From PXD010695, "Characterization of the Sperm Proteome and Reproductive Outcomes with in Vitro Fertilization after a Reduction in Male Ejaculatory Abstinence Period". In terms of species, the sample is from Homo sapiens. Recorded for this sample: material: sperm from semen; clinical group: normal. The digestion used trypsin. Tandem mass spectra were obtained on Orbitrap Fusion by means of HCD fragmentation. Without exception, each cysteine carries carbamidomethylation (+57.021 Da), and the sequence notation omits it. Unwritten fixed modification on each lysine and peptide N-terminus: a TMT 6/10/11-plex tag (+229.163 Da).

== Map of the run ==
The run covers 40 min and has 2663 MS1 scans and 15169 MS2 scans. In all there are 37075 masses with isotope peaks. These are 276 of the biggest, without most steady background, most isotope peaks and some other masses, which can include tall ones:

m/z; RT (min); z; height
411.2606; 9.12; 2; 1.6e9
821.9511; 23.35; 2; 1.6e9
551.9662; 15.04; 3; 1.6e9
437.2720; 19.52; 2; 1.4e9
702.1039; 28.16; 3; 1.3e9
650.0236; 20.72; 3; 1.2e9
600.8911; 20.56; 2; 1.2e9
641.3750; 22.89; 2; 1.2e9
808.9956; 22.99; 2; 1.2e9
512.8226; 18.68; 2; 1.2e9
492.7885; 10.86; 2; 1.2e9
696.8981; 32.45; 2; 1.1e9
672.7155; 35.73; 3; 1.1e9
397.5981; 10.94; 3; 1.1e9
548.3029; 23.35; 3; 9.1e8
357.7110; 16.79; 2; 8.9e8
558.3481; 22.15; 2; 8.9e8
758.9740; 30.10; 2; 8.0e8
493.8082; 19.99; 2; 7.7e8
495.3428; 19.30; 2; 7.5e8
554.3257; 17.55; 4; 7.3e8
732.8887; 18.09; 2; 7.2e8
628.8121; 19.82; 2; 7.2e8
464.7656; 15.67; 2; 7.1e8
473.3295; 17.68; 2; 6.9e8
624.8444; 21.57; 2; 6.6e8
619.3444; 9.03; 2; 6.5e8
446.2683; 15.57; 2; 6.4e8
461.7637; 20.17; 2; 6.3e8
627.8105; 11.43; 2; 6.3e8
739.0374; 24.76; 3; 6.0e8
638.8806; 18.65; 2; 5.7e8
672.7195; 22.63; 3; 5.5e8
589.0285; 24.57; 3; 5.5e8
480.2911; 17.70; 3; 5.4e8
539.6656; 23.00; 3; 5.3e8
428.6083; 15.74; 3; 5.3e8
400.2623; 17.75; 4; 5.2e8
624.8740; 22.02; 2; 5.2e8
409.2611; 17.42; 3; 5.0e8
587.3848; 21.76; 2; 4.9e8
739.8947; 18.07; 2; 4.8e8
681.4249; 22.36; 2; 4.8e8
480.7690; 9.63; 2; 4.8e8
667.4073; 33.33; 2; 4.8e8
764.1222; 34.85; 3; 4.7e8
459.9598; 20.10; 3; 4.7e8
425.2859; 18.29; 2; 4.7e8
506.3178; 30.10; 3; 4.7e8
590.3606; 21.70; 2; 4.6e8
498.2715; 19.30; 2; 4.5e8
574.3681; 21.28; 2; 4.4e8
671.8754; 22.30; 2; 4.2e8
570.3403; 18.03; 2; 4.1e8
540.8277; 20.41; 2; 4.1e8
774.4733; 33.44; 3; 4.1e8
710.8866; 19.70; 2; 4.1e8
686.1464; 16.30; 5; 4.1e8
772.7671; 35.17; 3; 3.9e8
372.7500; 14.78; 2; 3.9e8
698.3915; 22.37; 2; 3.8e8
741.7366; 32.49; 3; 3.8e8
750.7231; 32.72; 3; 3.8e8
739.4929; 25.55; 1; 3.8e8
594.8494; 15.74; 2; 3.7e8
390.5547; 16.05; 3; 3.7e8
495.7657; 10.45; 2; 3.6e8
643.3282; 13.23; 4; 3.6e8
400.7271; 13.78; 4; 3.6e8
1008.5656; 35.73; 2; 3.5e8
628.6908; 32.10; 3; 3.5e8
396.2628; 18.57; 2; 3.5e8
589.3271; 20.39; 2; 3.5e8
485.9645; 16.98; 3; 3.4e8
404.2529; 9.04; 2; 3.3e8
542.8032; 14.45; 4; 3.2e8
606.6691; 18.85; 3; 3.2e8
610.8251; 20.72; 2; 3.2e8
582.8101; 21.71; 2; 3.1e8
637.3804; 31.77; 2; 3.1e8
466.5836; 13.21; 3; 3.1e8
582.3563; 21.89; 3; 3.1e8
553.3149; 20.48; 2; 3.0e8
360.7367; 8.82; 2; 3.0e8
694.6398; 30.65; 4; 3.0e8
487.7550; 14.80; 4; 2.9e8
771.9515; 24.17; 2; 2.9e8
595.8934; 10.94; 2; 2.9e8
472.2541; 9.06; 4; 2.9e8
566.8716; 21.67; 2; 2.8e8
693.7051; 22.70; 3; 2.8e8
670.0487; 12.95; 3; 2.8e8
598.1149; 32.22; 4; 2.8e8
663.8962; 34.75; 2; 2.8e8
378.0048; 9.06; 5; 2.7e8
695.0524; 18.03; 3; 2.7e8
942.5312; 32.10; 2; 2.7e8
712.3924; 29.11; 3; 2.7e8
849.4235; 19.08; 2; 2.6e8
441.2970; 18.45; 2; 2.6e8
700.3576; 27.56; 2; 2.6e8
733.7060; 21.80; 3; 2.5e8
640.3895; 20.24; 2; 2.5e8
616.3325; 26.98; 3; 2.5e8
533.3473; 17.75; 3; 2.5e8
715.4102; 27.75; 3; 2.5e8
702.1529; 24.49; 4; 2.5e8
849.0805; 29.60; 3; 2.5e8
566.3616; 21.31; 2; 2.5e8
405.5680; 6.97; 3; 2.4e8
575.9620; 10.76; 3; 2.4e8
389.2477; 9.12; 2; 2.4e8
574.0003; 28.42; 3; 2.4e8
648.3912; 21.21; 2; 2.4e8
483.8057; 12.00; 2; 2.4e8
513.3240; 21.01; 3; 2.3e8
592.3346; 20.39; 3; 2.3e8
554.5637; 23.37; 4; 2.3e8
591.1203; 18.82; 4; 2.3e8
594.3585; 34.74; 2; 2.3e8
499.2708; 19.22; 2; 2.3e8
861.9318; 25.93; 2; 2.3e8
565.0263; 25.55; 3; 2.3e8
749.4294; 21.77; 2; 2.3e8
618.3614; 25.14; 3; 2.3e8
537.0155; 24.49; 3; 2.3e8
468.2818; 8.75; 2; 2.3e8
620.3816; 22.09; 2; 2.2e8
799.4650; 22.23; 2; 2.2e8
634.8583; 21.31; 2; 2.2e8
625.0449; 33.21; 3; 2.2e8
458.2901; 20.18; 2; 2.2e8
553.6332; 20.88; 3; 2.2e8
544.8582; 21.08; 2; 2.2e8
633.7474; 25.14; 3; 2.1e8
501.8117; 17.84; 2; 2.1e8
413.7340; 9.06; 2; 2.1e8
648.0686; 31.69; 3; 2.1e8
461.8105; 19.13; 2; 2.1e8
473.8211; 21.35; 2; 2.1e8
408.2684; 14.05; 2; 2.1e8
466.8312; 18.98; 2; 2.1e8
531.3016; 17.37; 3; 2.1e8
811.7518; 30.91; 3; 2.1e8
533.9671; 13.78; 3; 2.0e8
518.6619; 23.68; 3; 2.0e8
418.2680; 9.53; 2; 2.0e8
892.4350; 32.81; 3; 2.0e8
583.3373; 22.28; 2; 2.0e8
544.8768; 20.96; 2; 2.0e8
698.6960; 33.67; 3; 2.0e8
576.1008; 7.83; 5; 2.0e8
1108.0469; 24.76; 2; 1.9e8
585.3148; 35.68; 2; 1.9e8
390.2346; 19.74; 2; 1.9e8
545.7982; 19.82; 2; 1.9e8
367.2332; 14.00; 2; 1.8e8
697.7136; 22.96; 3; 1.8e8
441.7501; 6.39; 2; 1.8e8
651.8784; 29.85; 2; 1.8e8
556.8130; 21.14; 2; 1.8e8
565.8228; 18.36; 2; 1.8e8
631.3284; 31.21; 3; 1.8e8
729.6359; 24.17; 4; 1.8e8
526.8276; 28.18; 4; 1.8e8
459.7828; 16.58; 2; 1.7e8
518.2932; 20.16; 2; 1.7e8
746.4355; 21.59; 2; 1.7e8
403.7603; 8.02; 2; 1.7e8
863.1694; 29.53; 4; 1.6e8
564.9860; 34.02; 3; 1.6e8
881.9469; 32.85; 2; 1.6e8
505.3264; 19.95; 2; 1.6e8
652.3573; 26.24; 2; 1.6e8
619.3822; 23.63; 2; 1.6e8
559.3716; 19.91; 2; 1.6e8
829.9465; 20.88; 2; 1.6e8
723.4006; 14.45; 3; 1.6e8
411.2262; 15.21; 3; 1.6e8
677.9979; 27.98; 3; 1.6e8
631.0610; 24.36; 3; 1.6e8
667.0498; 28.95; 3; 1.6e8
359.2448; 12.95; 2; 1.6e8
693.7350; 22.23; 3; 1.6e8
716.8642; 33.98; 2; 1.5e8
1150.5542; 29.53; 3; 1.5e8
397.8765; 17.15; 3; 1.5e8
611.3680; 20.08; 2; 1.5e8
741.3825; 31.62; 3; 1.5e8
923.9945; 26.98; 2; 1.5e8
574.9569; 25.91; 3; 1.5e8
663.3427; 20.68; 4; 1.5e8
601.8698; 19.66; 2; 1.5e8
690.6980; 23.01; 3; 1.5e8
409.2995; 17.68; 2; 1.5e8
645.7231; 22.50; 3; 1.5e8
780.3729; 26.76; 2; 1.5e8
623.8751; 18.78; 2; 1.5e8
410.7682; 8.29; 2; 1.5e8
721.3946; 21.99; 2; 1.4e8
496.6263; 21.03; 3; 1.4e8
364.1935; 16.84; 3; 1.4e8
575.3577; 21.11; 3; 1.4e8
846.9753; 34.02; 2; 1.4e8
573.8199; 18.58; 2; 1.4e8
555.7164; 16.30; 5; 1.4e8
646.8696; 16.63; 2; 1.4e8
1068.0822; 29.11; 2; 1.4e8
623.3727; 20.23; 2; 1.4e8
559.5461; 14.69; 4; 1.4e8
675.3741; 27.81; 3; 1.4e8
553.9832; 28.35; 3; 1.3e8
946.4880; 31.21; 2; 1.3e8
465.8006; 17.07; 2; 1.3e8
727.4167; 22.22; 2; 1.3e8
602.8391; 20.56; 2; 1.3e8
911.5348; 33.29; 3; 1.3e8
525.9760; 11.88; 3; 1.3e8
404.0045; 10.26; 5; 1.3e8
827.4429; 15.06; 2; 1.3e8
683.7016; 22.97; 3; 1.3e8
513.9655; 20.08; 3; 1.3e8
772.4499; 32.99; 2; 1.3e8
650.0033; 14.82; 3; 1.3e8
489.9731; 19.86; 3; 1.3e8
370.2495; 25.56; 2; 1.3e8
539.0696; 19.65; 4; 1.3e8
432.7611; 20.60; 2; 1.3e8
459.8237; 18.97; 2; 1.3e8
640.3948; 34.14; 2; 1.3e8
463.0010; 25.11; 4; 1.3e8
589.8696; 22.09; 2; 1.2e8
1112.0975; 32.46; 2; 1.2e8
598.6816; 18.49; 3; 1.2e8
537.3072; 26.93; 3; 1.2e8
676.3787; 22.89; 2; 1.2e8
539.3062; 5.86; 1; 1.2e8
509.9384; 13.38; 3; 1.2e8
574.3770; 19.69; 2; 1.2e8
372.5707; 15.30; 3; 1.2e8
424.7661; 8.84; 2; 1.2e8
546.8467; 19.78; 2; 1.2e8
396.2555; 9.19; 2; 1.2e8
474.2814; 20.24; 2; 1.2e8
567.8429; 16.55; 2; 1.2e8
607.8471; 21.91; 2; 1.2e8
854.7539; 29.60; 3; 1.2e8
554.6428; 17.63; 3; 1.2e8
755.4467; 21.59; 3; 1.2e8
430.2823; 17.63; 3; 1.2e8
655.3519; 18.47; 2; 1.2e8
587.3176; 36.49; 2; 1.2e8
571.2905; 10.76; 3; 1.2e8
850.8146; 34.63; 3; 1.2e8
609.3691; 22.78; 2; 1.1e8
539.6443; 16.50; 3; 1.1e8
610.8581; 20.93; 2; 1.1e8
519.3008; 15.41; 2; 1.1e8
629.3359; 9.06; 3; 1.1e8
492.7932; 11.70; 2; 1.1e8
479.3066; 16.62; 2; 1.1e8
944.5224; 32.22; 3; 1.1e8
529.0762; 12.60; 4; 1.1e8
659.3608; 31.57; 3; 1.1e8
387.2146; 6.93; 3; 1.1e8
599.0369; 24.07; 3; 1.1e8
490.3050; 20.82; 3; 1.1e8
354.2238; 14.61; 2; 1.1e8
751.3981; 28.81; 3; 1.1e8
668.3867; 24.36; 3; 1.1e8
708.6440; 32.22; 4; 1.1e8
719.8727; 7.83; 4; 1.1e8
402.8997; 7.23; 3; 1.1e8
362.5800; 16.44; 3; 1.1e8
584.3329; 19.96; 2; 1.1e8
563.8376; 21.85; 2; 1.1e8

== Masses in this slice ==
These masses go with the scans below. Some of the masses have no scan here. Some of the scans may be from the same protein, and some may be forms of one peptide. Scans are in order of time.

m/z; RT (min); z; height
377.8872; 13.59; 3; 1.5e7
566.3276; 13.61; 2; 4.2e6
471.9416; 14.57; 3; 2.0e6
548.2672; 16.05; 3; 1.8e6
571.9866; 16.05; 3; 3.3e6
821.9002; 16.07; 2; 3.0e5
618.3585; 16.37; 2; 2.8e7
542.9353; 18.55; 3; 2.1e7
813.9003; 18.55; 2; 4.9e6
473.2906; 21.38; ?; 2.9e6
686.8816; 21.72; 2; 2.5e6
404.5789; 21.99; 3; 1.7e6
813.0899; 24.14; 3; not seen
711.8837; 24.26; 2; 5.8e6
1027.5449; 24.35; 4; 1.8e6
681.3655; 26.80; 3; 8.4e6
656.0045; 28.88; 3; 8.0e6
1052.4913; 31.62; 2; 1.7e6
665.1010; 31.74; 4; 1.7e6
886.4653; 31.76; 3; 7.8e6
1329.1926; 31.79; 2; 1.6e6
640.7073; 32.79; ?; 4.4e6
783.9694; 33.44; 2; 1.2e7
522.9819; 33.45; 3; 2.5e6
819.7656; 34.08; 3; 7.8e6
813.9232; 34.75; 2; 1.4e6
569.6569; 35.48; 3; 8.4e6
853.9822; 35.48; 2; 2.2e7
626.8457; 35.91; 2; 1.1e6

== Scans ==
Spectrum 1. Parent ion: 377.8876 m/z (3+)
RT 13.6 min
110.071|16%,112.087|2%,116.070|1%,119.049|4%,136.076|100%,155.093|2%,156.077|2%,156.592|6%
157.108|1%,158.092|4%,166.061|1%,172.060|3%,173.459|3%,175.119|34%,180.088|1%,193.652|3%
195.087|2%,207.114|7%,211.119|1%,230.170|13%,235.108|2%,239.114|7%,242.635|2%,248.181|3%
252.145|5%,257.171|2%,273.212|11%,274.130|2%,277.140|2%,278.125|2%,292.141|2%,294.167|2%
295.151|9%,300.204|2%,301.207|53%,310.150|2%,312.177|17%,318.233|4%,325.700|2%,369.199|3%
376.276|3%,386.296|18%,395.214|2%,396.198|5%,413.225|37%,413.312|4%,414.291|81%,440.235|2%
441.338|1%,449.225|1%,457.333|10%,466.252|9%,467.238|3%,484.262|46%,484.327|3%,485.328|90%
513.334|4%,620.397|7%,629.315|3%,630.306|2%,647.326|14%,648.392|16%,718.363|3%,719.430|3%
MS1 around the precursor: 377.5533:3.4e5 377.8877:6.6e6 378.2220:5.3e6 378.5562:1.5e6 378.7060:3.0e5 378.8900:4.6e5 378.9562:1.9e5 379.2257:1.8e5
Identified fragments: 175.12 y(1) | 312.18 y(2) | 156.59 y(2)^2 | 413.23 y(3) | 207.11 y(3)^2 | 484.26 y(4) | 242.64 y(4)^2 | 647.33 y(5) | 718.36 y(6) | 301.21 b(1) | 414.29 b(2) | 485.33 b(3) | 648.39 b(4) | 719.43 b(5) | 157.11 y(1)-H2O | 158.09 y(1)-NH3 | 294.17 y(2)-H2O | 295.15 y(2)-NH3 | 395.21 y(3)-H2O | 396.20 y(3)-NH3 | 466.25 y(4)-H2O | 467.24 y(4)-NH3 | 629.32 y(5)-H2O | 273.21 a(1) | 386.30 a(2) | 457.33 a(3) | 620.40 a(4) | 211.12 internal TH-CO | 235.11 internal AY | 239.11 internal TH | 292.14 internal ATH-H2O | 310.15 internal ATH | 110.07 Imm-H | 112.09 Imm-R-NH3 | 136.08 Imm-Y | 230.17 tag ion
Leading candidate: AIAYATHR
Match probability: 0.99

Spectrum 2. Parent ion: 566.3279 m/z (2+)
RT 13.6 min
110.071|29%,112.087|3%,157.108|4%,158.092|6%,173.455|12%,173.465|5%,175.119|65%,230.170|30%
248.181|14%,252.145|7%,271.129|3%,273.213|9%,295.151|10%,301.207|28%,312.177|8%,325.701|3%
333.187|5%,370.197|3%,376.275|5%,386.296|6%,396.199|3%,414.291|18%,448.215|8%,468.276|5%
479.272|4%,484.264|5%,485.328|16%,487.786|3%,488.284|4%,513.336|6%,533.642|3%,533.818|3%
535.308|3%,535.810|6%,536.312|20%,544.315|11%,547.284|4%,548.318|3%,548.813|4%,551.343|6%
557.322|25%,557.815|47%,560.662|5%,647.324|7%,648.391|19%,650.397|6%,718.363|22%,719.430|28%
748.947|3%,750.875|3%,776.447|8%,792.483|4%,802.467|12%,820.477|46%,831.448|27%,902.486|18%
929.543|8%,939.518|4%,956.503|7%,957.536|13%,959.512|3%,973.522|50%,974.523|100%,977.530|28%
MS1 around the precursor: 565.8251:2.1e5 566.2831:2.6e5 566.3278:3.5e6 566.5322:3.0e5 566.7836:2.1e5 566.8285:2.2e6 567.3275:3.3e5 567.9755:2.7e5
Same neutral mass as scan 1, in a different charge state and at about the same time. Shared peaks include scan 1's b(3), b(4), b(5), y(1), y(2), y(4), y(5) and y(6).
Identified fragments: 175.12 y(1) | 312.18 y(2) | 484.26 y(4) | 647.32 y(5) | 718.36 y(6) | 831.45 y(7) | 301.21 b(1) | 414.29 b(2) | 485.33 b(3) | 648.39 b(4) | 719.43 b(5) | 820.48 b(6) | 957.54 b(7) | 479.27 b(7)^2 | 157.11 y(1)-H2O | 158.09 y(1)-NH3 | 295.15 y(2)-NH3 | 396.20 y(3)-NH3 | 802.47 b(6)-H2O | 939.52 b(7)-H2O | 273.21 a(1) | 386.30 a(2) | 792.48 a(6) | 929.54 a(7) | 557.32 precursor-H2O^2 | 557.82 precursor-NH3^2 | 110.07 Imm-H | 112.09 Imm-R-NH3 | 230.17 tag ion
Leading candidate: AIAYATHR
Match probability: 0.99

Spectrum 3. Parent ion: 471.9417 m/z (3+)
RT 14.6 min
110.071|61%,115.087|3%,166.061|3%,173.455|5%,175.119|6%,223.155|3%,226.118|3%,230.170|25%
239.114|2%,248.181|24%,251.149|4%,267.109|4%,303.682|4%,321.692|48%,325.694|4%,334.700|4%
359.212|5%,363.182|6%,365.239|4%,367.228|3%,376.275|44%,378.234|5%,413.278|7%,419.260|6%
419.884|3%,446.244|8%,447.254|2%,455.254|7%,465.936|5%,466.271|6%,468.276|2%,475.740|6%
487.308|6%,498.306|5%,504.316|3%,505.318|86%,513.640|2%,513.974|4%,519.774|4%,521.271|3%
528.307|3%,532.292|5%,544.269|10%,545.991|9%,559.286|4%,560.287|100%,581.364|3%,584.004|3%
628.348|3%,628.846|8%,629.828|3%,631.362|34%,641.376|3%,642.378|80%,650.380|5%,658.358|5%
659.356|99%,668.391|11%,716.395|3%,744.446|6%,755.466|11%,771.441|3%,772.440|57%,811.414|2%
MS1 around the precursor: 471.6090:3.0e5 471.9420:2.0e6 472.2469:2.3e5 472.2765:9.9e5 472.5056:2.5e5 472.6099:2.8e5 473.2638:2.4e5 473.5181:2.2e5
Identified fragments: 376.28 y(1) | 505.32 y(2) | 642.38 y(3) | 321.69 y(3)^2 | 755.47 y(4) | 378.23 y(4)^2 | 528.31 y(7)^2 | 359.21 b(1) | 446.24 b(2) | 560.29 b(3) | 659.36 b(4) | 772.44 b(5) | 455.25 b(6)^2 | 519.77 b(7)^2 | 487.31 y(2)-H2O | 532.29 a(3) | 631.36 a(4) | 744.45 a(5) | 465.94 precursor-H2O^3 | 466.27 precursor-NH3^3 | 223.16 internal LH-CO | 239.11 internal HE-CO | 251.15 internal LH | 267.11 internal HE | 110.07 Imm-H | 230.17 tag ion
Leading candidate: ESNVLHEK
Match probability: 0.99

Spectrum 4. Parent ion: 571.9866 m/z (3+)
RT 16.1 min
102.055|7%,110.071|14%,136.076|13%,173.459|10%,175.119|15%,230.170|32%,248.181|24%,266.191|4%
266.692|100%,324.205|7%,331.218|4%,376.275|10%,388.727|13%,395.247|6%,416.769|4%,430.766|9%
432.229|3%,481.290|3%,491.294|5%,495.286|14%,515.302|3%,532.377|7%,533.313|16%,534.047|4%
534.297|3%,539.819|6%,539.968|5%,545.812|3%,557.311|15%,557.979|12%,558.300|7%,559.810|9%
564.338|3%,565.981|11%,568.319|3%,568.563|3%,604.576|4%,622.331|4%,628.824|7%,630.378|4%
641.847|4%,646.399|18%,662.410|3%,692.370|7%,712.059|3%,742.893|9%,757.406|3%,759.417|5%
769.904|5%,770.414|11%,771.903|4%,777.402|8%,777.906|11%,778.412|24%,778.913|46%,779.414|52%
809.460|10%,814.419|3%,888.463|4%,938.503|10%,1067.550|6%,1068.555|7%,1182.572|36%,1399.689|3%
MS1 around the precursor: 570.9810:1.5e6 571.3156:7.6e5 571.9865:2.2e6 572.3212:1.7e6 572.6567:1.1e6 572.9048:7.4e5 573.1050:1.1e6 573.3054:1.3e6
Identified fragments: 175.12 y(1) | 532.38 y(2) | 266.69 y(2)^2 | 324.21 y(3)^2 | 388.73 y(4)^2 | 1068.56 y(6) | 641.85 y(8)^2 | 692.37 y(9)^2 | 331.22 b(1) | 533.31 b(3) | 646.40 b(4) | 809.46 b(5) | 938.50 b(6) | 1067.55 b(7) | 1182.57 b(8) | 770.41 b(9)^2 | 630.38 y(3)-NH3 | 759.42 y(4)-NH3 | 888.46 y(5)-NH3 | 515.30 b(3)-H2O | 565.98 precursor-H2O^3 | 102.06 Imm-E | 136.08 Imm-Y | 230.17 tag ion
Leading candidate: TTTIYEEDKR
Match probability: 0.99

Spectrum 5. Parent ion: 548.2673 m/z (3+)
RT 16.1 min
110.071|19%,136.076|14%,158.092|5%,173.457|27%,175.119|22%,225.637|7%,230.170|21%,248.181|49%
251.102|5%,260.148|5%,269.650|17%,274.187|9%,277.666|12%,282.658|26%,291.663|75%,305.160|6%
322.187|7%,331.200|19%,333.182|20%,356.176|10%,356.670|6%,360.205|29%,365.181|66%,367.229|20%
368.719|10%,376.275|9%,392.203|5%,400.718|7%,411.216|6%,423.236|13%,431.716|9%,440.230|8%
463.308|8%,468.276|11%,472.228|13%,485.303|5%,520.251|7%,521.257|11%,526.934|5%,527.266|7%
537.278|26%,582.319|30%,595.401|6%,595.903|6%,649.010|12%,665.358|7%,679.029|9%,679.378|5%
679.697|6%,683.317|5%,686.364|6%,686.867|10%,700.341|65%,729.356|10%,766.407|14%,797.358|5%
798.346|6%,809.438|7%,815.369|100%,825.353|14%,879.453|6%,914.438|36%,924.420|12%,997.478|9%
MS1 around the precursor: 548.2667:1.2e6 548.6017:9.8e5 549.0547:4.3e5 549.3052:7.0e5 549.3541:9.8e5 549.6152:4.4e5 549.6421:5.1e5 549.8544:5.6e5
Identified fragments: 175.12 y(1) | 322.19 y(2) | 423.24 y(3) | 537.28 y(4) | 700.34 y(5) | 815.37 y(6) | 914.44 y(7) | 367.23 b(1) | 468.28 b(2) | 582.32 b(3) | 291.66 b(3)^2 | 729.36 b(4) | 365.18 b(4)^2 | 472.23 b(6)^2 | 158.09 y(1)-NH3 | 305.16 y(2)-NH3 | 520.25 y(4)-NH3 | 683.32 y(5)-NH3 | 797.36 y(6)-H2O | 798.35 y(6)-NH3 | 997.48 y(8)-CH4SO | 225.64 b(2)-H2O^2 | 282.66 b(3)-H2O^2 | 665.36 b(4)-CH4SO | 356.18 b(4)-H2O^2 | 356.67 b(4)-NH3^2 | 879.45 b(6)-CH4SO | 526.93 precursor-CH4SO^3 | 110.07 Imm-H | 136.08 Imm-Y | 230.17 tag ion | 527.27 precursor-CH4SO^3 M+1
Leading candidate: HTNM[Oxidation]VDYNTFR
Match probability: 0.99

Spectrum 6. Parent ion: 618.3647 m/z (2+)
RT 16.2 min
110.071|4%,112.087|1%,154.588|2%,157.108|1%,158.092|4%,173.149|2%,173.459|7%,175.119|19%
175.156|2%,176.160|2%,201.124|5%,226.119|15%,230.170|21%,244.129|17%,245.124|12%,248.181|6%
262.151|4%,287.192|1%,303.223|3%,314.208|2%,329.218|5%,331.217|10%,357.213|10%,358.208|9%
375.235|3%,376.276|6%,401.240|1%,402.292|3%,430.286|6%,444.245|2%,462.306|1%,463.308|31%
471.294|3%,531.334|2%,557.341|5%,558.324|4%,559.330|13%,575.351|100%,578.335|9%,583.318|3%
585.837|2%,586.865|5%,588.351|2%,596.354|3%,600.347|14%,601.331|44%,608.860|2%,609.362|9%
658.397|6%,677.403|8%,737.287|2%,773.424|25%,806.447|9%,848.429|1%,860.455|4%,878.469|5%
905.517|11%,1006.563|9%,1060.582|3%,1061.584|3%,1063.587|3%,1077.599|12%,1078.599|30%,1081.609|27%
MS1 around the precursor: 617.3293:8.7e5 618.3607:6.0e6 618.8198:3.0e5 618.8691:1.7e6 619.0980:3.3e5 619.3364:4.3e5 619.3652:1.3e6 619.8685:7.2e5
Identified fragments: 376.28 y(1) | 463.31 y(2) | 578.34 y(3) | 677.40 y(4) | 806.45 y(5) | 905.52 y(6) | 331.22 b(1) | 430.29 b(2) | 559.33 b(3) | 658.40 b(4) | 773.42 b(5) | 860.46 b(6) | 303.22 a(1) | 402.29 a(2) | 531.33 a(3) | 609.36 precursor-H2O^2 | 230.17 tag ion
Leading candidate: TVEVDSK
Match probability: 0.99

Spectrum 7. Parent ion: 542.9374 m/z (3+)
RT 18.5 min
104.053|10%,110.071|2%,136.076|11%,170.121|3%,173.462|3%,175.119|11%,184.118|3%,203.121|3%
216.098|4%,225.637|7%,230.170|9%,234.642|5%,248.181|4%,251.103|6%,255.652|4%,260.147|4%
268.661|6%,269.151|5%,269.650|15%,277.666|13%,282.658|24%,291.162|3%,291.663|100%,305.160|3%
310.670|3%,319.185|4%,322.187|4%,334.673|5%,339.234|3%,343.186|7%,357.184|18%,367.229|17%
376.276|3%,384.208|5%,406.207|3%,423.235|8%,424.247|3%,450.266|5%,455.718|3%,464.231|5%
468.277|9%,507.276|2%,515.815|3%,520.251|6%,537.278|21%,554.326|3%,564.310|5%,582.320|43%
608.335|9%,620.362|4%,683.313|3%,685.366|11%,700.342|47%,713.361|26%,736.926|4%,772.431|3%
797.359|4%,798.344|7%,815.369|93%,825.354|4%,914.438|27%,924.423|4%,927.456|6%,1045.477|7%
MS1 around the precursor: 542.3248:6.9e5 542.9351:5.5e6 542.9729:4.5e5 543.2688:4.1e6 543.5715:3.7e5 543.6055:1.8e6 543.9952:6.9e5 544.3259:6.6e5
Against scan 5, the neutral mass is about 15.99 Da lighter. Shared peaks include scan 5's b(3)^2, y(1), y(2), y(3), y(4), y(5), y(6) and y(7). Moved by the same mass, divided by the ion's charge: that scan's b(4) to 713.36, b(4)^2 to 357.18, b(6)^2 to 464.23.
Identified fragments: 175.12 y(1) | 322.19 y(2) | 423.24 y(3) | 537.28 y(4) | 700.34 y(5) | 815.37 y(6) | 914.44 y(7) | 1045.48 y(8) | 367.23 b(1) | 184.12 b(1)^2 | 468.28 b(2) | 234.64 b(2)^2 | 582.32 b(3) | 291.66 b(3)^2 | 713.36 b(4) | 357.18 b(4)^2 | 927.46 b(6) | 464.23 b(6)^2 | 305.16 y(2)-NH3 | 406.21 y(3)-NH3 | 520.25 y(4)-NH3 | 683.31 y(5)-NH3 | 797.36 y(6)-H2O | 798.34 y(6)-NH3 | 450.27 b(2)-H2O | 225.64 b(2)-H2O^2 | 564.31 b(3)-H2O | 282.66 b(3)-H2O^2 | 455.72 b(6)-NH3^2 | 339.23 a(1) | 554.33 a(3) | 685.37 a(4) | 216.10 internal TN | 104.05 Imm-M | 110.07 Imm-H | 136.08 Imm-Y | 230.17 tag ion
Leading candidate: HTNMVDYNTFR
Match probability: 0.99

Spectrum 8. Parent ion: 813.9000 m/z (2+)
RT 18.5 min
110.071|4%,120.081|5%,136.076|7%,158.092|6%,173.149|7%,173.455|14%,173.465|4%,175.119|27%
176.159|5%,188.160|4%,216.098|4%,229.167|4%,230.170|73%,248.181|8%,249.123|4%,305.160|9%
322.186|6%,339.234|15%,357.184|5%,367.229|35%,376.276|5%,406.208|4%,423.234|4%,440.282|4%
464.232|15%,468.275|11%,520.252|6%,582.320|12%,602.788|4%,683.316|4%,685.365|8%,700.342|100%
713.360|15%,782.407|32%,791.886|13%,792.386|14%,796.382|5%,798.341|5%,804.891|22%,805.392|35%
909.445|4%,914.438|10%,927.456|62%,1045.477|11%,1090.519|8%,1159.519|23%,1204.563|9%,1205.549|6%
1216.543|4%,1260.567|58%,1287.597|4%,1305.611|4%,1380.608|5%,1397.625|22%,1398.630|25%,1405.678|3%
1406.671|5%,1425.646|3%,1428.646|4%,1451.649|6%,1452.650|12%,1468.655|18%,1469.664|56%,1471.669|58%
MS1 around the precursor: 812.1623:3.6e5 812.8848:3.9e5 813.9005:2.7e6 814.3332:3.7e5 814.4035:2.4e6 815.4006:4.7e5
The same neutral mass as scan 7, at another charge and at about the same time. Shared peaks include that scan's b(6), b(6)^2, y(1), y(2), y(3), y(5), y(7) and y(8).
Identified fragments: 175.12 y(1) | 322.19 y(2) | 423.23 y(3) | 700.34 y(5) | 914.44 y(7) | 1045.48 y(8) | 1159.52 y(9) | 1260.57 y(10) | 367.23 b(1) | 468.28 b(2) | 582.32 b(3) | 713.36 b(4) | 927.46 b(6) | 464.23 b(6)^2 | 1090.52 b(7) | 1204.56 b(8) | 602.79 b(8)^2 | 1305.61 b(9) | 158.09 y(1)-NH3 | 305.16 y(2)-NH3 | 406.21 y(3)-NH3 | 520.25 y(4)-NH3 | 683.32 y(5)-NH3 | 798.34 y(6)-NH3 | 909.45 b(6)-H2O | 1287.60 b(9)-H2O | 339.23 a(1) | 440.28 a(2) | 685.37 a(4) | 804.89 precursor-H2O^2 | 805.39 precursor-NH3^2 | 216.10 internal TN | 249.12 internal TF | 110.07 Imm-H | 120.08 Imm-F | 136.08 Imm-Y | 230.17 tag ion
Leading candidate: HTNMVDYNTFR
Match probability: 0.99

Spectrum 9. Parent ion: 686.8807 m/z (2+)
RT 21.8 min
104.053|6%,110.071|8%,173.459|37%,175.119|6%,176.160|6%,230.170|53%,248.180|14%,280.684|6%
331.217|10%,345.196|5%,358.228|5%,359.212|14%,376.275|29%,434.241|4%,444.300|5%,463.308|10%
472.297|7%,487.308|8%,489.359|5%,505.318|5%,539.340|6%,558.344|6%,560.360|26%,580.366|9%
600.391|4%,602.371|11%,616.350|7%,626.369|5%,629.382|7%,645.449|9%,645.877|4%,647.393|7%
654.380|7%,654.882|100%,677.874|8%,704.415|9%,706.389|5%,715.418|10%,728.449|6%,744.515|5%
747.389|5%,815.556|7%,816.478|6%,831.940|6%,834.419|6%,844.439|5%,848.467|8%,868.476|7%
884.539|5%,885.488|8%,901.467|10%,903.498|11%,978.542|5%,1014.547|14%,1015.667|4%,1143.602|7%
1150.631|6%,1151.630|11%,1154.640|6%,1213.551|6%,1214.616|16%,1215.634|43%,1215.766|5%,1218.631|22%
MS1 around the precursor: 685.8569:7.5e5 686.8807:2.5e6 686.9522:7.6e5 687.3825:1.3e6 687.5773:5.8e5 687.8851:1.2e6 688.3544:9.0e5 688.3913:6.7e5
Identified fragments: 376.28 y(1) | 539.34 y(2) | 626.37 y(3) | 844.44 y(5) | 901.47 y(6) | 1014.55 y(7) | 359.21 b(1) | 472.30 b(2) | 616.35 b(4) | 747.39 b(5) | 834.42 b(6) | 331.22 a(1) | 444.30 a(2) | 677.87 precursor-H2O^2 | 104.05 Imm-M | 230.17 tag ion
Leading candidate: ELGSMSYK
Match probability: 0.99

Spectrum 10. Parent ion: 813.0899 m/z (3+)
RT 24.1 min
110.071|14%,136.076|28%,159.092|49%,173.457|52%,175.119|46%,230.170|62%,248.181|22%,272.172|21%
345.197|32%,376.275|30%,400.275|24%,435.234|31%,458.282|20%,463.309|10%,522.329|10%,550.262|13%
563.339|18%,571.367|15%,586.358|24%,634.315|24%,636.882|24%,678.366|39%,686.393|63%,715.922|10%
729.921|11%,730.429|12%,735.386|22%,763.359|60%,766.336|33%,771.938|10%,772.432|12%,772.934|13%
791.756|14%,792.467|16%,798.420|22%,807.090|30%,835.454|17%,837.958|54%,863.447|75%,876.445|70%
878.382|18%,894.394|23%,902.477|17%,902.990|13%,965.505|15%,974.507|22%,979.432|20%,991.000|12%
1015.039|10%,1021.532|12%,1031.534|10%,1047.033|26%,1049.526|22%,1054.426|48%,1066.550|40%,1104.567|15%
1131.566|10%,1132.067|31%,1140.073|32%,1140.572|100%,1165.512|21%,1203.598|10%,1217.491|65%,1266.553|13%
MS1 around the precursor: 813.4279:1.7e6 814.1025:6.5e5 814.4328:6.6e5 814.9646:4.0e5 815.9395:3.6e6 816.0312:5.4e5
Identified fragments: 175.12 y(1) | 634.32 y(6) | 763.36 y(7) | 878.38 y(8) | 979.43 y(9) | 1165.51 y(10) | 1266.55 y(11) | 876.45 y(13)^2 | 1047.03 y(16)^2 | 345.20 b(1) | 458.28 b(2) | 571.37 b(3) | 686.39 b(4) | 522.33 b(5)^2 | 586.36 b(6)^2 | 636.88 b(7)^2 | 729.92 b(8)^2 | 837.96 b(10)^2 | 902.48 b(11)^2 | 974.51 b(13)^2 | 771.94 b(9)-NH3^2 | 965.51 b(13)-H2O^2 | 1015.04 b(14)-H2O^2 | 807.09 precursor-H2O^3 | 159.09 Imm-W | 230.17 tag ion | 730.43 b(8)^2 M+1 | 772.43 b(9)-NH3^2 M+1 | 772.93 b(9)-NH3^2 M+2
Leading candidate: DLIDKQTWTDEGSVSER
Match probability: 0.99

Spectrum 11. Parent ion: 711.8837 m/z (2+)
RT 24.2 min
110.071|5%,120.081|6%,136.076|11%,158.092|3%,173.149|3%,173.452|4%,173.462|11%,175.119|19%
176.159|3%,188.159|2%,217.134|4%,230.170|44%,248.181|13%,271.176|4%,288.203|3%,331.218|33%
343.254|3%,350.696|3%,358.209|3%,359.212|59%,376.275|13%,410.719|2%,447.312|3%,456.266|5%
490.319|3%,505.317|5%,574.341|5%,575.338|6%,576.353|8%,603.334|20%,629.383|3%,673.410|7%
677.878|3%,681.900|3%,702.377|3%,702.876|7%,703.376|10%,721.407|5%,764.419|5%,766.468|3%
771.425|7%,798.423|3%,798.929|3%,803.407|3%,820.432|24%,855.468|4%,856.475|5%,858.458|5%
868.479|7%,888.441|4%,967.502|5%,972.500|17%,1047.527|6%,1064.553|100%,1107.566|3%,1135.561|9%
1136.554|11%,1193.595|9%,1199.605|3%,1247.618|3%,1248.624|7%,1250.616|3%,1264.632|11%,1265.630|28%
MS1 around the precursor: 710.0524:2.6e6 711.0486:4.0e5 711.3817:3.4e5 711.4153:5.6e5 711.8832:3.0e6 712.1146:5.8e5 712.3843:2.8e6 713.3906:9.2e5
Identified fragments: 175.12 y(1) | 288.20 y(2) | 820.43 y(7) | 410.72 y(7)^2 | 967.50 y(8) | 1064.55 y(9) | 359.21 b(1) | 456.27 b(2) | 603.33 b(3) | 771.43 b(5) | 858.46 b(6) | 972.50 b(7) | 1135.56 b(8) | 158.09 y(1)-NH3 | 271.18 y(2)-NH3 | 803.41 y(7)-NH3 | 1047.53 y(9)-NH3 | 331.22 a(1) | 575.34 a(3) | 1107.57 a(8) | 702.88 precursor-H2O^2 | 703.38 precursor-NH3^2 | 120.08 Imm-F | 136.08 Imm-Y | 230.17 tag ion | 1136.55 b(8) M+1
Leading candidate: EPFPASNYIR
Match probability: 0.99

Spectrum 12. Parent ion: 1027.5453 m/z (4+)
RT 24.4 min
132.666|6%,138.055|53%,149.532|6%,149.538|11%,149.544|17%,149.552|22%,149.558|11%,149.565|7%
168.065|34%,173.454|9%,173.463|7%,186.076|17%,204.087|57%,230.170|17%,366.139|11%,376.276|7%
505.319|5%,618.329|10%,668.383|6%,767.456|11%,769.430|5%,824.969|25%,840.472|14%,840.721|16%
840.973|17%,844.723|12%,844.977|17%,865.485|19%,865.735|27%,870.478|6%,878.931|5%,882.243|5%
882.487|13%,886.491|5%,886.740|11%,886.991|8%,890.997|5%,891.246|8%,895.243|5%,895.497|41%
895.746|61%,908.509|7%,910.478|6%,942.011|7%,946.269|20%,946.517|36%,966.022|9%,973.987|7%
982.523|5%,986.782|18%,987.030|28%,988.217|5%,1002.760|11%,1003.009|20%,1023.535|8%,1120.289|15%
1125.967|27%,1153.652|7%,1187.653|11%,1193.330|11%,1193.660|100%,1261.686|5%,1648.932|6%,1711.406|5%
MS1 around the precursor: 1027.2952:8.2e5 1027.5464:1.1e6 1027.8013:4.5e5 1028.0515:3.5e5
Identified fragments: none
Leading candidate: none found

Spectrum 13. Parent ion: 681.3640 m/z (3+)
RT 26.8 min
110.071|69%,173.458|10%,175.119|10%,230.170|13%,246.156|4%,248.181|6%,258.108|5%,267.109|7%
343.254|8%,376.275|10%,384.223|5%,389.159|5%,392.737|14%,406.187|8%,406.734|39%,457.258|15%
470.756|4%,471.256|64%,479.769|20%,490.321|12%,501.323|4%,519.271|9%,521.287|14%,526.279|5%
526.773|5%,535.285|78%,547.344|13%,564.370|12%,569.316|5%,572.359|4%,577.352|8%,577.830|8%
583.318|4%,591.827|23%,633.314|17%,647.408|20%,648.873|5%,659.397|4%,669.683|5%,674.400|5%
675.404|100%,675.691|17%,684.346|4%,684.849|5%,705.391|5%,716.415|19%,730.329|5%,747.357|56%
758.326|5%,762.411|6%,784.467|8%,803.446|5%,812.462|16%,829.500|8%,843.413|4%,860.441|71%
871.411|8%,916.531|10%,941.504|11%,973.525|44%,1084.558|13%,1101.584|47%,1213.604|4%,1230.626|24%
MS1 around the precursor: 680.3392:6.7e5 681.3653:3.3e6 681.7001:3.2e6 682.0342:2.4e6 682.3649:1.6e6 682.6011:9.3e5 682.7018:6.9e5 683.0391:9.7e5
Identified fragments: 175.12 y(1) | 246.16 y(2) | 406.19 y(3) | 519.27 y(4) | 633.31 y(5) | 747.36 y(6) | 860.44 y(7) | 973.53 y(8) | 1101.58 y(9) | 1230.63 y(10) | 684.35 y(11)^2 | 343.25 b(1) | 490.32 b(2) | 547.34 b(3) | 675.40 b(4) | 812.46 b(5) | 406.73 b(5)^2 | 941.50 b(6) | 471.26 b(6)^2 | 535.29 b(7)^2 | 591.83 b(8)^2 | 705.39 b(10)^2 | 762.41 b(11)^2 | 389.16 y(3)-NH3 | 730.33 y(6)-NH3 | 843.41 y(7)-NH3 | 1084.56 y(9)-NH3 | 1213.60 y(10)-NH3 | 526.28 b(7)-H2O^2 | 526.77 b(7)-NH3^2 | 583.32 b(8)-NH3^2 | 647.41 a(4) | 784.47 a(5) | 675.69 precursor-NH3^3 | 258.11 internal EQ | 267.11 internal HE | 110.07 Imm-H | 230.17 tag ion | 684.85 y(11)^2 M+1
Leading candidate: LFGQHEQLLNNLCAR
Match probability: 0.99

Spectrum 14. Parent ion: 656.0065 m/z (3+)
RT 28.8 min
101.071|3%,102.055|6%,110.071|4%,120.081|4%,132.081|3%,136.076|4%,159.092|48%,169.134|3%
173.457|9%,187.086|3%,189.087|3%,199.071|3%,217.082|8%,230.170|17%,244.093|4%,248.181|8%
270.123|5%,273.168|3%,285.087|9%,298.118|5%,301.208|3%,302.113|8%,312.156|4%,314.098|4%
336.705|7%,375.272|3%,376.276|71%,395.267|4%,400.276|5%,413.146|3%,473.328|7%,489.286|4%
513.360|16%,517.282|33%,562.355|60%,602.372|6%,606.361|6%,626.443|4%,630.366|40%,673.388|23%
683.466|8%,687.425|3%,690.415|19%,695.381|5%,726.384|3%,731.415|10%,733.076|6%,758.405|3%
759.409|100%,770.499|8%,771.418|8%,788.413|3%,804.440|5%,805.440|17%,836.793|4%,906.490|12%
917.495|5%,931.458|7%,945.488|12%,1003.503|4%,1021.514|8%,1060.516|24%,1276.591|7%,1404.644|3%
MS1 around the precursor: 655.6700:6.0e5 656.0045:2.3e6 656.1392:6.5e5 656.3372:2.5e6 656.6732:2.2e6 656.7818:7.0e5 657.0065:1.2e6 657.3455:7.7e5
Identified fragments: none
Leading candidate: unassigned

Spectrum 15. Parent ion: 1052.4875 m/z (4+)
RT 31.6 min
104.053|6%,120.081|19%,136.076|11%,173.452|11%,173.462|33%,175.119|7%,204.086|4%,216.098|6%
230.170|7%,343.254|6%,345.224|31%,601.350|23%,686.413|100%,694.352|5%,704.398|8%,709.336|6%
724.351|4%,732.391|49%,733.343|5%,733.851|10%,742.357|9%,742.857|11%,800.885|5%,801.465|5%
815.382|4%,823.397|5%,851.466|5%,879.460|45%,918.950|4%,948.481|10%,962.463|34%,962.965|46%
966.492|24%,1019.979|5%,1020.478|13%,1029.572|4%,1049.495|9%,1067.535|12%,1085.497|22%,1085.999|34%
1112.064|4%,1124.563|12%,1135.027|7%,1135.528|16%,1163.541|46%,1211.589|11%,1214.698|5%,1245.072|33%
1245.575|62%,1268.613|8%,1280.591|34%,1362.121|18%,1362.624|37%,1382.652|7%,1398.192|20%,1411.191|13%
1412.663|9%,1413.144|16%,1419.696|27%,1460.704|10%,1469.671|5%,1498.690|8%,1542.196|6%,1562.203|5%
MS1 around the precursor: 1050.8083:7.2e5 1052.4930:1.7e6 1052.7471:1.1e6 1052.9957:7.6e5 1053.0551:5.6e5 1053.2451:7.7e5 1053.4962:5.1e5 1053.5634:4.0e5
Identified fragments: 175.12 y(1) | 345.22 y(3) | 694.35 y(6) | 823.40 y(7) | 1049.50 y(9) | 1460.70 y(13) | 918.95 y(16)^2 | 962.46 y(17)^2 | 1019.98 y(18)^2 | 1085.50 y(19)^2 | 1135.03 y(20)^2 | 1163.54 y(21)^2 | 1245.07 y(22)^2 | 1280.59 y(23)^2 | 1362.12 y(24)^2 | 1469.67 y(26)^2 | 343.25 b(1) | 601.35 b(4) | 732.39 b(5) | 879.46 b(6) | 966.49 b(7) | 1067.54 b(8) | 1124.56 b(9) | 1211.59 b(10) | 1268.61 b(11) | 1382.65 b(12) | 948.48 b(7)-H2O | 1413.14 b(25)-H2O^2 | 704.40 a(5) | 851.47 a(6) | 216.10 internal NT | 104.05 Imm-M | 120.08 Imm-F | 136.08 Imm-Y | 230.17 tag ion | 962.97 y(17)^2 M+1 | 1020.48 y(18)^2 M+1 | 1086.00 y(19)^2 M+1 | 1135.53 y(20)^2 M+1 | 1245.58 y(22)^2 M+1 | 1362.62 y(24)^2 M+1
Leading candidate: LSGNMFSTGSGNTYAYGVMDSGYRPNLSPEEAYDLGR at M+1
Match probability: 0.85
Next best: LSGNMFSTGSGN[Deamidated]TYAYGVMDSGYRPNLSPEEAYDLGR (0.10)

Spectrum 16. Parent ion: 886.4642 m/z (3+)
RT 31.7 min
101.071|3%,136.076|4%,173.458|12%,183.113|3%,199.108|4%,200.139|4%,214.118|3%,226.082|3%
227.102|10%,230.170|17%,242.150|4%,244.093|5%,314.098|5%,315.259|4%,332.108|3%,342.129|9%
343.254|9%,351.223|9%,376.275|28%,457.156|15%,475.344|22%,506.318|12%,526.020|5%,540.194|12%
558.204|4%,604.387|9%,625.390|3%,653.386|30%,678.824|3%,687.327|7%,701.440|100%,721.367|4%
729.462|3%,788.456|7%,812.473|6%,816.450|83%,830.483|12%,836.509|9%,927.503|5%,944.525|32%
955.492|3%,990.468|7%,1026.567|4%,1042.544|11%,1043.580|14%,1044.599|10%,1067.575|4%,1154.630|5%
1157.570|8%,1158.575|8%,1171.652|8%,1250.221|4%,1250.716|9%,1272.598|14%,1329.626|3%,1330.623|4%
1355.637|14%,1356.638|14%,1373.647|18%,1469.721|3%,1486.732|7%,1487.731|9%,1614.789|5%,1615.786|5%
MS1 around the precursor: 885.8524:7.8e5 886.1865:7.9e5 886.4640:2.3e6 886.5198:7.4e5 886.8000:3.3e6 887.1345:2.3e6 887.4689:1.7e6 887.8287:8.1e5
Identified fragments: 376.28 y(1) | 475.34 y(2) | 604.39 y(3) | 701.44 y(4) | 351.22 y(4)^2 | 830.48 y(5) | 944.53 y(6) | 1171.65 y(8) | 343.25 b(1) | 506.32 b(2) | 653.39 b(3) | 816.45 b(4) | 1042.54 b(6) | 1157.57 b(7) | 1272.60 b(8) | 1373.65 b(9) | 1486.73 b(10) | 1614.79 b(11) | 812.47 y(5)-H2O | 927.50 y(6)-NH3 | 1026.57 y(7)-NH3 | 1154.63 y(8)-NH3 | 1355.64 b(9)-H2O | 315.26 a(1) | 625.39 a(3) | 788.46 a(4) | 199.11 internal PE-CO | 214.12 internal VN | 226.08 internal NE-H2O | 227.10 internal PE | 242.15 internal IQ | 244.09 internal NE | 314.10 internal DDT-H2O | 332.11 internal DDT | 342.13 internal PED | 457.16 internal PEDD | 558.20 internal PEDDT | 101.07 Imm-Q | 136.08 Imm-Y | 230.17 tag ion | 1158.58 b(7) M+1 | 1356.64 b(9)-H2O M+1 | 1487.73 b(10) M+1 | 1615.79 b(11) M+1
Leading candidate: IYFYPEDDTIQVNEPEVK
Match probability: 0.99

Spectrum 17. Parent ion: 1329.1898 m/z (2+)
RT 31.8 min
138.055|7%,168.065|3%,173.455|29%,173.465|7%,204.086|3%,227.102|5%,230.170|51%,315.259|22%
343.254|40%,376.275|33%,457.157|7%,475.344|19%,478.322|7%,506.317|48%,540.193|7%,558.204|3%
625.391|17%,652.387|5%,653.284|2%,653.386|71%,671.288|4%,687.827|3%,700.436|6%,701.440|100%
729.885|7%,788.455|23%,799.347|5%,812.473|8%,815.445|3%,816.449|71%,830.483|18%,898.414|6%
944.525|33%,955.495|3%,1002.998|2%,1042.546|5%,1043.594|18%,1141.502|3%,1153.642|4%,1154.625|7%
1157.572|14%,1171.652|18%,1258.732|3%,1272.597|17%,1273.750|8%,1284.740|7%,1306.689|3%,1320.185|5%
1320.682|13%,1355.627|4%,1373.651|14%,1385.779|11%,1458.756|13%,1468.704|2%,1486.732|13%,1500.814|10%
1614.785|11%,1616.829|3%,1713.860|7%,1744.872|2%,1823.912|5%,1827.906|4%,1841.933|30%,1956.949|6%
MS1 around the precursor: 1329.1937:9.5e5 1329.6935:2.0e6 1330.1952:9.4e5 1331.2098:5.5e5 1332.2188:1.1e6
The same neutral mass as scan 16, at another charge and at about the same time. Shared peaks include scan 16's b(10), b(11), y(1), y(2), y(4), y(5), y(6) and y(8).
Identified fragments: 376.28 y(1) | 475.34 y(2) | 701.44 y(4) | 830.48 y(5) | 944.53 y(6) | 1043.59 y(7) | 1171.65 y(8) | 1284.74 y(9) | 1385.78 y(10) | 1500.81 y(11) | 1744.87 y(13) | 1841.93 y(14) | 1003.00 y(15)^2 | 343.25 b(1) | 506.32 b(2) | 653.39 b(3) | 816.45 b(4) | 1042.55 b(6) | 1157.57 b(7) | 1272.60 b(8) | 1373.65 b(9) | 1486.73 b(10) | 1614.79 b(11) | 1713.86 b(12) | 1827.91 b(13) | 1956.95 b(14) | 812.47 y(5)-H2O | 1153.64 y(8)-H2O | 1154.63 y(8)-NH3 | 1823.91 y(14)-H2O | 1355.63 b(9)-H2O | 315.26 a(1) | 478.32 a(2) | 625.39 a(3) | 788.46 a(4) | 1320.19 precursor-H2O^2 | 1320.68 precursor-NH3^2 | 227.10 internal PE | 457.16 internal PEDD | 558.20 internal PEDDT | 671.29 internal PEDDTI | 230.17 tag ion
Leading candidate: IYFYPEDDTIQVNEPEVK
Match probability: 0.99

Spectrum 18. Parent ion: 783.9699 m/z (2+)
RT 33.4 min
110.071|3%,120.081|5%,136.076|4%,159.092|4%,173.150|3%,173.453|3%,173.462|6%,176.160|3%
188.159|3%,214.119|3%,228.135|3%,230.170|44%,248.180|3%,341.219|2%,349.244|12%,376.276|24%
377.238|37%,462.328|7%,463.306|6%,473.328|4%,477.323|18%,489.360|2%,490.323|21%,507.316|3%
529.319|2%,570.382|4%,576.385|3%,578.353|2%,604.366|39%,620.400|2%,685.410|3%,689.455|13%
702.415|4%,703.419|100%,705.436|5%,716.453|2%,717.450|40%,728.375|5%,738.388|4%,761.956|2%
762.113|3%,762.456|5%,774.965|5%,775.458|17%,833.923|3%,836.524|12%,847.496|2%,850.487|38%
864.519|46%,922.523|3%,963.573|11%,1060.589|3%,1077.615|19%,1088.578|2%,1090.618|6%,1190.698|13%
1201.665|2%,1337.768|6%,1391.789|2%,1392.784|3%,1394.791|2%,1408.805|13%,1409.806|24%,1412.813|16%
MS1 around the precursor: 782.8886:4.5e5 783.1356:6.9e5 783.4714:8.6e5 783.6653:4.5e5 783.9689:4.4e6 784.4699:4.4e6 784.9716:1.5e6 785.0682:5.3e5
Identified fragments: 376.28 y(1) | 477.32 y(2) | 703.42 y(4) | 850.49 y(5) | 963.57 y(6) | 1077.62 y(7) | 1190.70 y(8) | 377.24 b(1) | 490.32 b(2) | 604.37 b(3) | 717.45 b(4) | 864.52 b(5) | 1090.62 b(7) | 685.41 y(4)-H2O | 1060.59 y(7)-NH3 | 847.50 b(5)-NH3 | 349.24 a(1) | 462.33 a(2) | 689.46 a(4) | 836.52 a(5) | 774.97 precursor-H2O^2 | 775.46 precursor-NH3^2 | 228.14 internal IN | 341.22 internal INL | 120.08 Imm-F | 230.17 tag ion
Leading candidate: FINLFPETK
Match probability: 0.99

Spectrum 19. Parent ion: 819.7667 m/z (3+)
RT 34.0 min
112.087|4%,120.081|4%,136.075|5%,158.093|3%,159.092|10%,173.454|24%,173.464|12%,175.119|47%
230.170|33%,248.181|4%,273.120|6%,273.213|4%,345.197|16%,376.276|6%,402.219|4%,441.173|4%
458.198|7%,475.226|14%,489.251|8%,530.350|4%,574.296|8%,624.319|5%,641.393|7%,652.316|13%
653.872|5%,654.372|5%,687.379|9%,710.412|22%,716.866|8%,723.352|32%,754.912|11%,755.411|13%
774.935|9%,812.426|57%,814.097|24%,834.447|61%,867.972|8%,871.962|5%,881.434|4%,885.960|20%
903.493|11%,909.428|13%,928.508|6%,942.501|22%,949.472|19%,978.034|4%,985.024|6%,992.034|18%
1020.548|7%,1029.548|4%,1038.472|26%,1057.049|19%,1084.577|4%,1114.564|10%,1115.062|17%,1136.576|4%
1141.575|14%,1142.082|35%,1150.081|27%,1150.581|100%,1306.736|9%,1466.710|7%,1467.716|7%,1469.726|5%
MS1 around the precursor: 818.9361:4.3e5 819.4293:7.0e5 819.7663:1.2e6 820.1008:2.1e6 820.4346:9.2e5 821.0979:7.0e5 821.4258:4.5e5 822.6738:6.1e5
Identified fragments: 175.12 y(1) | 475.23 y(4) | 574.30 y(5) | 687.38 y(6) | 834.45 y(7) | 949.47 y(8) | 1306.74 y(9) | 653.87 y(9)^2 | 710.41 y(10)^2 | 774.94 y(11)^2 | 867.97 y(12)^2 | 903.49 y(13)^2 | 985.02 y(14)^2 | 1057.05 y(16)^2 | 345.20 b(1) | 402.22 b(2) | 489.25 b(3) | 652.32 b(4) | 723.35 b(5) | 909.43 b(6) | 1038.47 b(7) | 754.91 b(9)^2 | 812.43 b(10)^2 | 885.96 b(11)^2 | 942.50 b(12)^2 | 992.03 b(13)^2 | 1020.55 b(14)^2 | 1084.58 b(15)^2 | 1142.08 b(16)^2 | 158.09 y(1)-NH3 | 273.12 y(2)-NH3 | 458.20 y(4)-NH3 | 624.32 a(4) | 881.43 a(6) | 814.10 precursor-NH3^3 | 112.09 Imm-R-NH3 | 120.08 Imm-F | 136.08 Imm-Y | 159.09 Imm-W | 230.17 tag ion | 654.37 y(9)^2 M+1 | 755.41 b(9)^2 M+1
Leading candidate: DGSYAWEIKDFLVGQDR
Match probability: 0.99

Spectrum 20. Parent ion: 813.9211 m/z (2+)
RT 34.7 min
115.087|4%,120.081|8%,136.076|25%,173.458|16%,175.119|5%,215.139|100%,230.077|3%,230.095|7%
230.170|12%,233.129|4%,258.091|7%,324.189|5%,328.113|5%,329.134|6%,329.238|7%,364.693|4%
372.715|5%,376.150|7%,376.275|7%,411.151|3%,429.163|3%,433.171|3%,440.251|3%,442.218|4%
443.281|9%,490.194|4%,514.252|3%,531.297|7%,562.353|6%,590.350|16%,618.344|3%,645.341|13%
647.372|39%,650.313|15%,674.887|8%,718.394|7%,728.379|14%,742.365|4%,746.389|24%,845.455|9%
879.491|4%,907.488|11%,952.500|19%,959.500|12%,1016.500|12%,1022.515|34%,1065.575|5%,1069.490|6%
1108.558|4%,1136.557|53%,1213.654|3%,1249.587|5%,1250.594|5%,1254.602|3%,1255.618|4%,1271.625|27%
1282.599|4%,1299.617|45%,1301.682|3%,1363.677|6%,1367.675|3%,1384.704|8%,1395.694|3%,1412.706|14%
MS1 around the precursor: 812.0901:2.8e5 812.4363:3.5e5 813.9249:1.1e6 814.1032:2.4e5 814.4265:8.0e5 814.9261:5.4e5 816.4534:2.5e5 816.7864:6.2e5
Identified fragments: 215.14 y(2) | 329.24 b(1) | 443.28 b(2) | 590.35 b(3) | 647.37 b(4) | 907.49 b(6) | 1022.52 b(7) | 1136.56 b(8) | 1299.62 b(9) | 1412.71 b(10) | 1282.60 b(9)-NH3 | 562.35 a(3) | 879.49 a(6) | 1108.56 a(8) | 1271.63 a(9) | 1384.70 a(10) | 230.08 internal DN | 376.15 internal PYD | 433.17 internal GPYD | 490.19 internal PYDN | 120.08 Imm-F | 136.08 Imm-Y | 230.17 tag ion
Leading candidate: VNFGPYDNYIPV
Match probability: 0.99

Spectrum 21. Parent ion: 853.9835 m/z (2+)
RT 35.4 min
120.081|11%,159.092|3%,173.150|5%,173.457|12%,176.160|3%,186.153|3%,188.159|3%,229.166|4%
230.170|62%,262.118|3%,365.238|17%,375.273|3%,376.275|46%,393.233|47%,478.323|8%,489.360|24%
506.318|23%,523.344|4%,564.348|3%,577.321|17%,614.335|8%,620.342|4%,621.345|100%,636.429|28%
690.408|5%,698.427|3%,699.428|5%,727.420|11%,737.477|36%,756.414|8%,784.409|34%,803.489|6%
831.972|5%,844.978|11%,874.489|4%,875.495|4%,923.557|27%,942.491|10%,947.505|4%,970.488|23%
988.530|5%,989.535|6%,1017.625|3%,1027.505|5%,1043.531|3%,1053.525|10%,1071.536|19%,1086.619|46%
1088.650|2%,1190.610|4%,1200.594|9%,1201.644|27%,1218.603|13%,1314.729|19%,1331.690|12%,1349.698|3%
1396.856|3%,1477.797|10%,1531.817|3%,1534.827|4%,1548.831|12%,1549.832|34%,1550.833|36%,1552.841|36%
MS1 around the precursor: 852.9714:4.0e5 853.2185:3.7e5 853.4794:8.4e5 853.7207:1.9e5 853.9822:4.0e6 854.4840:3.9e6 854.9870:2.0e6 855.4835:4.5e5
Identified fragments: 376.28 y(1) | 489.36 y(2) | 636.43 y(3) | 737.48 y(4) | 923.56 y(5) | 1086.62 y(6) | 1201.64 y(7) | 1314.73 y(8) | 393.23 b(1) | 506.32 b(2) | 621.35 b(3) | 784.41 b(4) | 970.49 b(5) | 1071.54 b(6) | 1218.60 b(7) | 1331.69 b(8) | 1053.53 b(6)-H2O | 1200.59 b(7)-H2O | 365.24 a(1) | 478.32 a(2) | 756.41 a(4) | 942.49 a(5) | 1190.61 a(7) | 844.98 precursor-H2O^2 | 120.08 Imm-F | 159.09 Imm-W | 230.17 tag ion
Leading candidate: YIDYWTFLK
Match probability: 0.99

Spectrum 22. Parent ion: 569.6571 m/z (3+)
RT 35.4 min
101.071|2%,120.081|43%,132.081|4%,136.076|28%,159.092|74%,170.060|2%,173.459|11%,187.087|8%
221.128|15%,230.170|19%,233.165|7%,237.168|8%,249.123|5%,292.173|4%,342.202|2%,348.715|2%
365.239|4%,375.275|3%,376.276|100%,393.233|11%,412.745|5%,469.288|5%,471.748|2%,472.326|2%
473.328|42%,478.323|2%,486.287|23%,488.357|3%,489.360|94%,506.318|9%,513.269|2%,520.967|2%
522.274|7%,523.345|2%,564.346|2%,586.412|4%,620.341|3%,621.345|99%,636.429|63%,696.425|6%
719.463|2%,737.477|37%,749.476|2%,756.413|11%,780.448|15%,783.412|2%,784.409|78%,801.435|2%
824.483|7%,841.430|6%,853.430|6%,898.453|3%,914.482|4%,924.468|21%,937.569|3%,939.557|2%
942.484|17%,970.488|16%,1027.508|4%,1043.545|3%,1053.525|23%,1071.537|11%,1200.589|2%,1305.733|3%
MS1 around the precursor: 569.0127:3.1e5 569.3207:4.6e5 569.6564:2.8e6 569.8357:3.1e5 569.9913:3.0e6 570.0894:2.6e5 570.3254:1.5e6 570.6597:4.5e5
Same neutral mass as scan 21, in a different charge state and at about the same time. Recurring here: scan 21's b(3), b(4), b(5), b(6), y(1), y(2), y(3) and y(4).
Identified fragments: 376.28 y(1) | 489.36 y(2) | 636.43 y(3) | 737.48 y(4) | 393.23 b(1) | 506.32 b(2) | 621.35 b(3) | 784.41 b(4) | 970.49 b(5) | 1071.54 b(6) | 719.46 y(4)-H2O | 1053.53 b(6)-H2O | 1200.59 b(7)-H2O | 365.24 a(1) | 478.32 a(2) | 756.41 a(4) | 1043.55 a(6) | 221.13 internal TF-CO | 249.12 internal TF | 120.08 Imm-F | 136.08 Imm-Y | 159.09 Imm-W | 230.17 tag ion
Leading candidate: YIDYWTFLK
Match probability: 0.99

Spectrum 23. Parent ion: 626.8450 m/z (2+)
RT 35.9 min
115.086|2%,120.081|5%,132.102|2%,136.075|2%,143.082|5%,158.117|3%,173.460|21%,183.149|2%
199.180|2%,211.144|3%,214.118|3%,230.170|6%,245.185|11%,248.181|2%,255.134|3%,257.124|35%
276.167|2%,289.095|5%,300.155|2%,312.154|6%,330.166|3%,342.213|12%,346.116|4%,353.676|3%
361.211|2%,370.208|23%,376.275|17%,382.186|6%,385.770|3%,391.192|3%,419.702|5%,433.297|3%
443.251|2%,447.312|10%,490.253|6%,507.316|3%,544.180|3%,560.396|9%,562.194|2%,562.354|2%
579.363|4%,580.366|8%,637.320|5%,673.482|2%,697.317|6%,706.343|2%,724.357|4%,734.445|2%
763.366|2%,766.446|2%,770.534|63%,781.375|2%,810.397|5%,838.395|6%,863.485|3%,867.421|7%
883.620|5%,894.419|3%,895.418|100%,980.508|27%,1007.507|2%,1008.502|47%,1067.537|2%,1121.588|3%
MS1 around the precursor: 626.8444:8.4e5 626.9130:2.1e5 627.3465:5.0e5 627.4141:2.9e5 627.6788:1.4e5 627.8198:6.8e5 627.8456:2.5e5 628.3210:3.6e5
Identified fragments: 132.10 y(1) | 245.19 y(2) | 361.21 b(1) | 490.25 b(2) | 637.32 b(3) | 724.36 b(4) | 781.38 b(5) | 838.40 b(6) | 895.42 b(7) | 1008.50 b(8) | 1121.59 b(9) | 706.34 b(4)-H2O | 763.37 b(5)-H2O | 810.40 a(6) | 867.42 a(7) | 980.51 a(8) | 120.08 Imm-F | 230.17 tag ion
Leading candidate: MEFSGGGLLL
Match probability: 0.99

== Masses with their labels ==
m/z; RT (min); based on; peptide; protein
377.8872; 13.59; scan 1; AIAYATHR; PSMB8
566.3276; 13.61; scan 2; AIAYATHR; PSMB8
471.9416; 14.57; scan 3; ESNVLHEK; BPNT2
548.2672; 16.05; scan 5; HTNM[Oxidation]VDYNTFR; EFHC2
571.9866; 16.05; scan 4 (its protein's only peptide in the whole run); TTTIYEEDKR; KIF23 (rests on one peptide)
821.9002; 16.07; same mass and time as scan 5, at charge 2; HTNM[Oxidation]VDYNTFR; EFHC2
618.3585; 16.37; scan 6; TVEVDSK; CYLC2
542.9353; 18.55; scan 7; HTNMVDYNTFR; EFHC2
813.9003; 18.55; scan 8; HTNMVDYNTFR; EFHC2
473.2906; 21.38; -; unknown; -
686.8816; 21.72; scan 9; ELGSMSYK; HTT
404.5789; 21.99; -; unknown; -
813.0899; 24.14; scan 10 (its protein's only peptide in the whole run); DLIDKQTWTDEGSVSER; ERAP1 (rests on one peptide)
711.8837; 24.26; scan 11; EPFPASNYIR; CFAP61
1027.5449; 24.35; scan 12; unknown; -
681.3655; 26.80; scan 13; LFGQHEQLLNNLCAR; CFAP61
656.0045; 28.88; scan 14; unknown; -
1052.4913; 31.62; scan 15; LSGNMFSTGSGNTYAYGVMDSGYRPNLSPEEAYDLGR at M+1; PSMB8
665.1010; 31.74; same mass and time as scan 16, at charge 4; IYFYPEDDTIQVNEPEVK; EFHC2
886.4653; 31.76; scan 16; IYFYPEDDTIQVNEPEVK; EFHC2
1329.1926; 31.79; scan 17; IYFYPEDDTIQVNEPEVK; EFHC2
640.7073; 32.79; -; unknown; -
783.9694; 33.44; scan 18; FINLFPETK; AP2A1
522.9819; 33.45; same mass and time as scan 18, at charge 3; FINLFPETK; AP2A1
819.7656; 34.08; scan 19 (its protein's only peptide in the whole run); DGSYAWEIKDFLVGQDR; MESD (rests on one peptide)
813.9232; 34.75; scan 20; VNFGPYDNYIPV; CYLC2
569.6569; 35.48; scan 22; YIDYWTFLK; EFHC2
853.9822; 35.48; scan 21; YIDYWTFLK; EFHC2
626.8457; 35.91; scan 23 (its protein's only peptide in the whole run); MEFSGGGLLL; EMC4 (rests on one peptide)

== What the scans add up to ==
- Scans 1, 2 and 15: 2 peptides of Proteasome subunit beta type-8 (PSMB8, P28062). These scans cover residues 193-229 and 231-238 of its 276 residues.
- Scans 5, 7, 8, 16, 17, 21 and 22: 3 peptides of EF-hand domain-containing family member C2 (EFHC2, Q5JST6). These scans cover residues 104-121, 574-584 and 733-741 of its 749 residues.
- Scans 6 and 20: 2 peptides of Cylicin-2 (CYLC2, Q14093). These scans cover residues 9-20 and 104-110 of its 348 residues.
- Scans 11 and 13: 2 peptides of Cilia- and flagella-associated protein 61 (CFAP61, Q8NHU2). These scans cover residues 1106-1130 of its 1237 residues.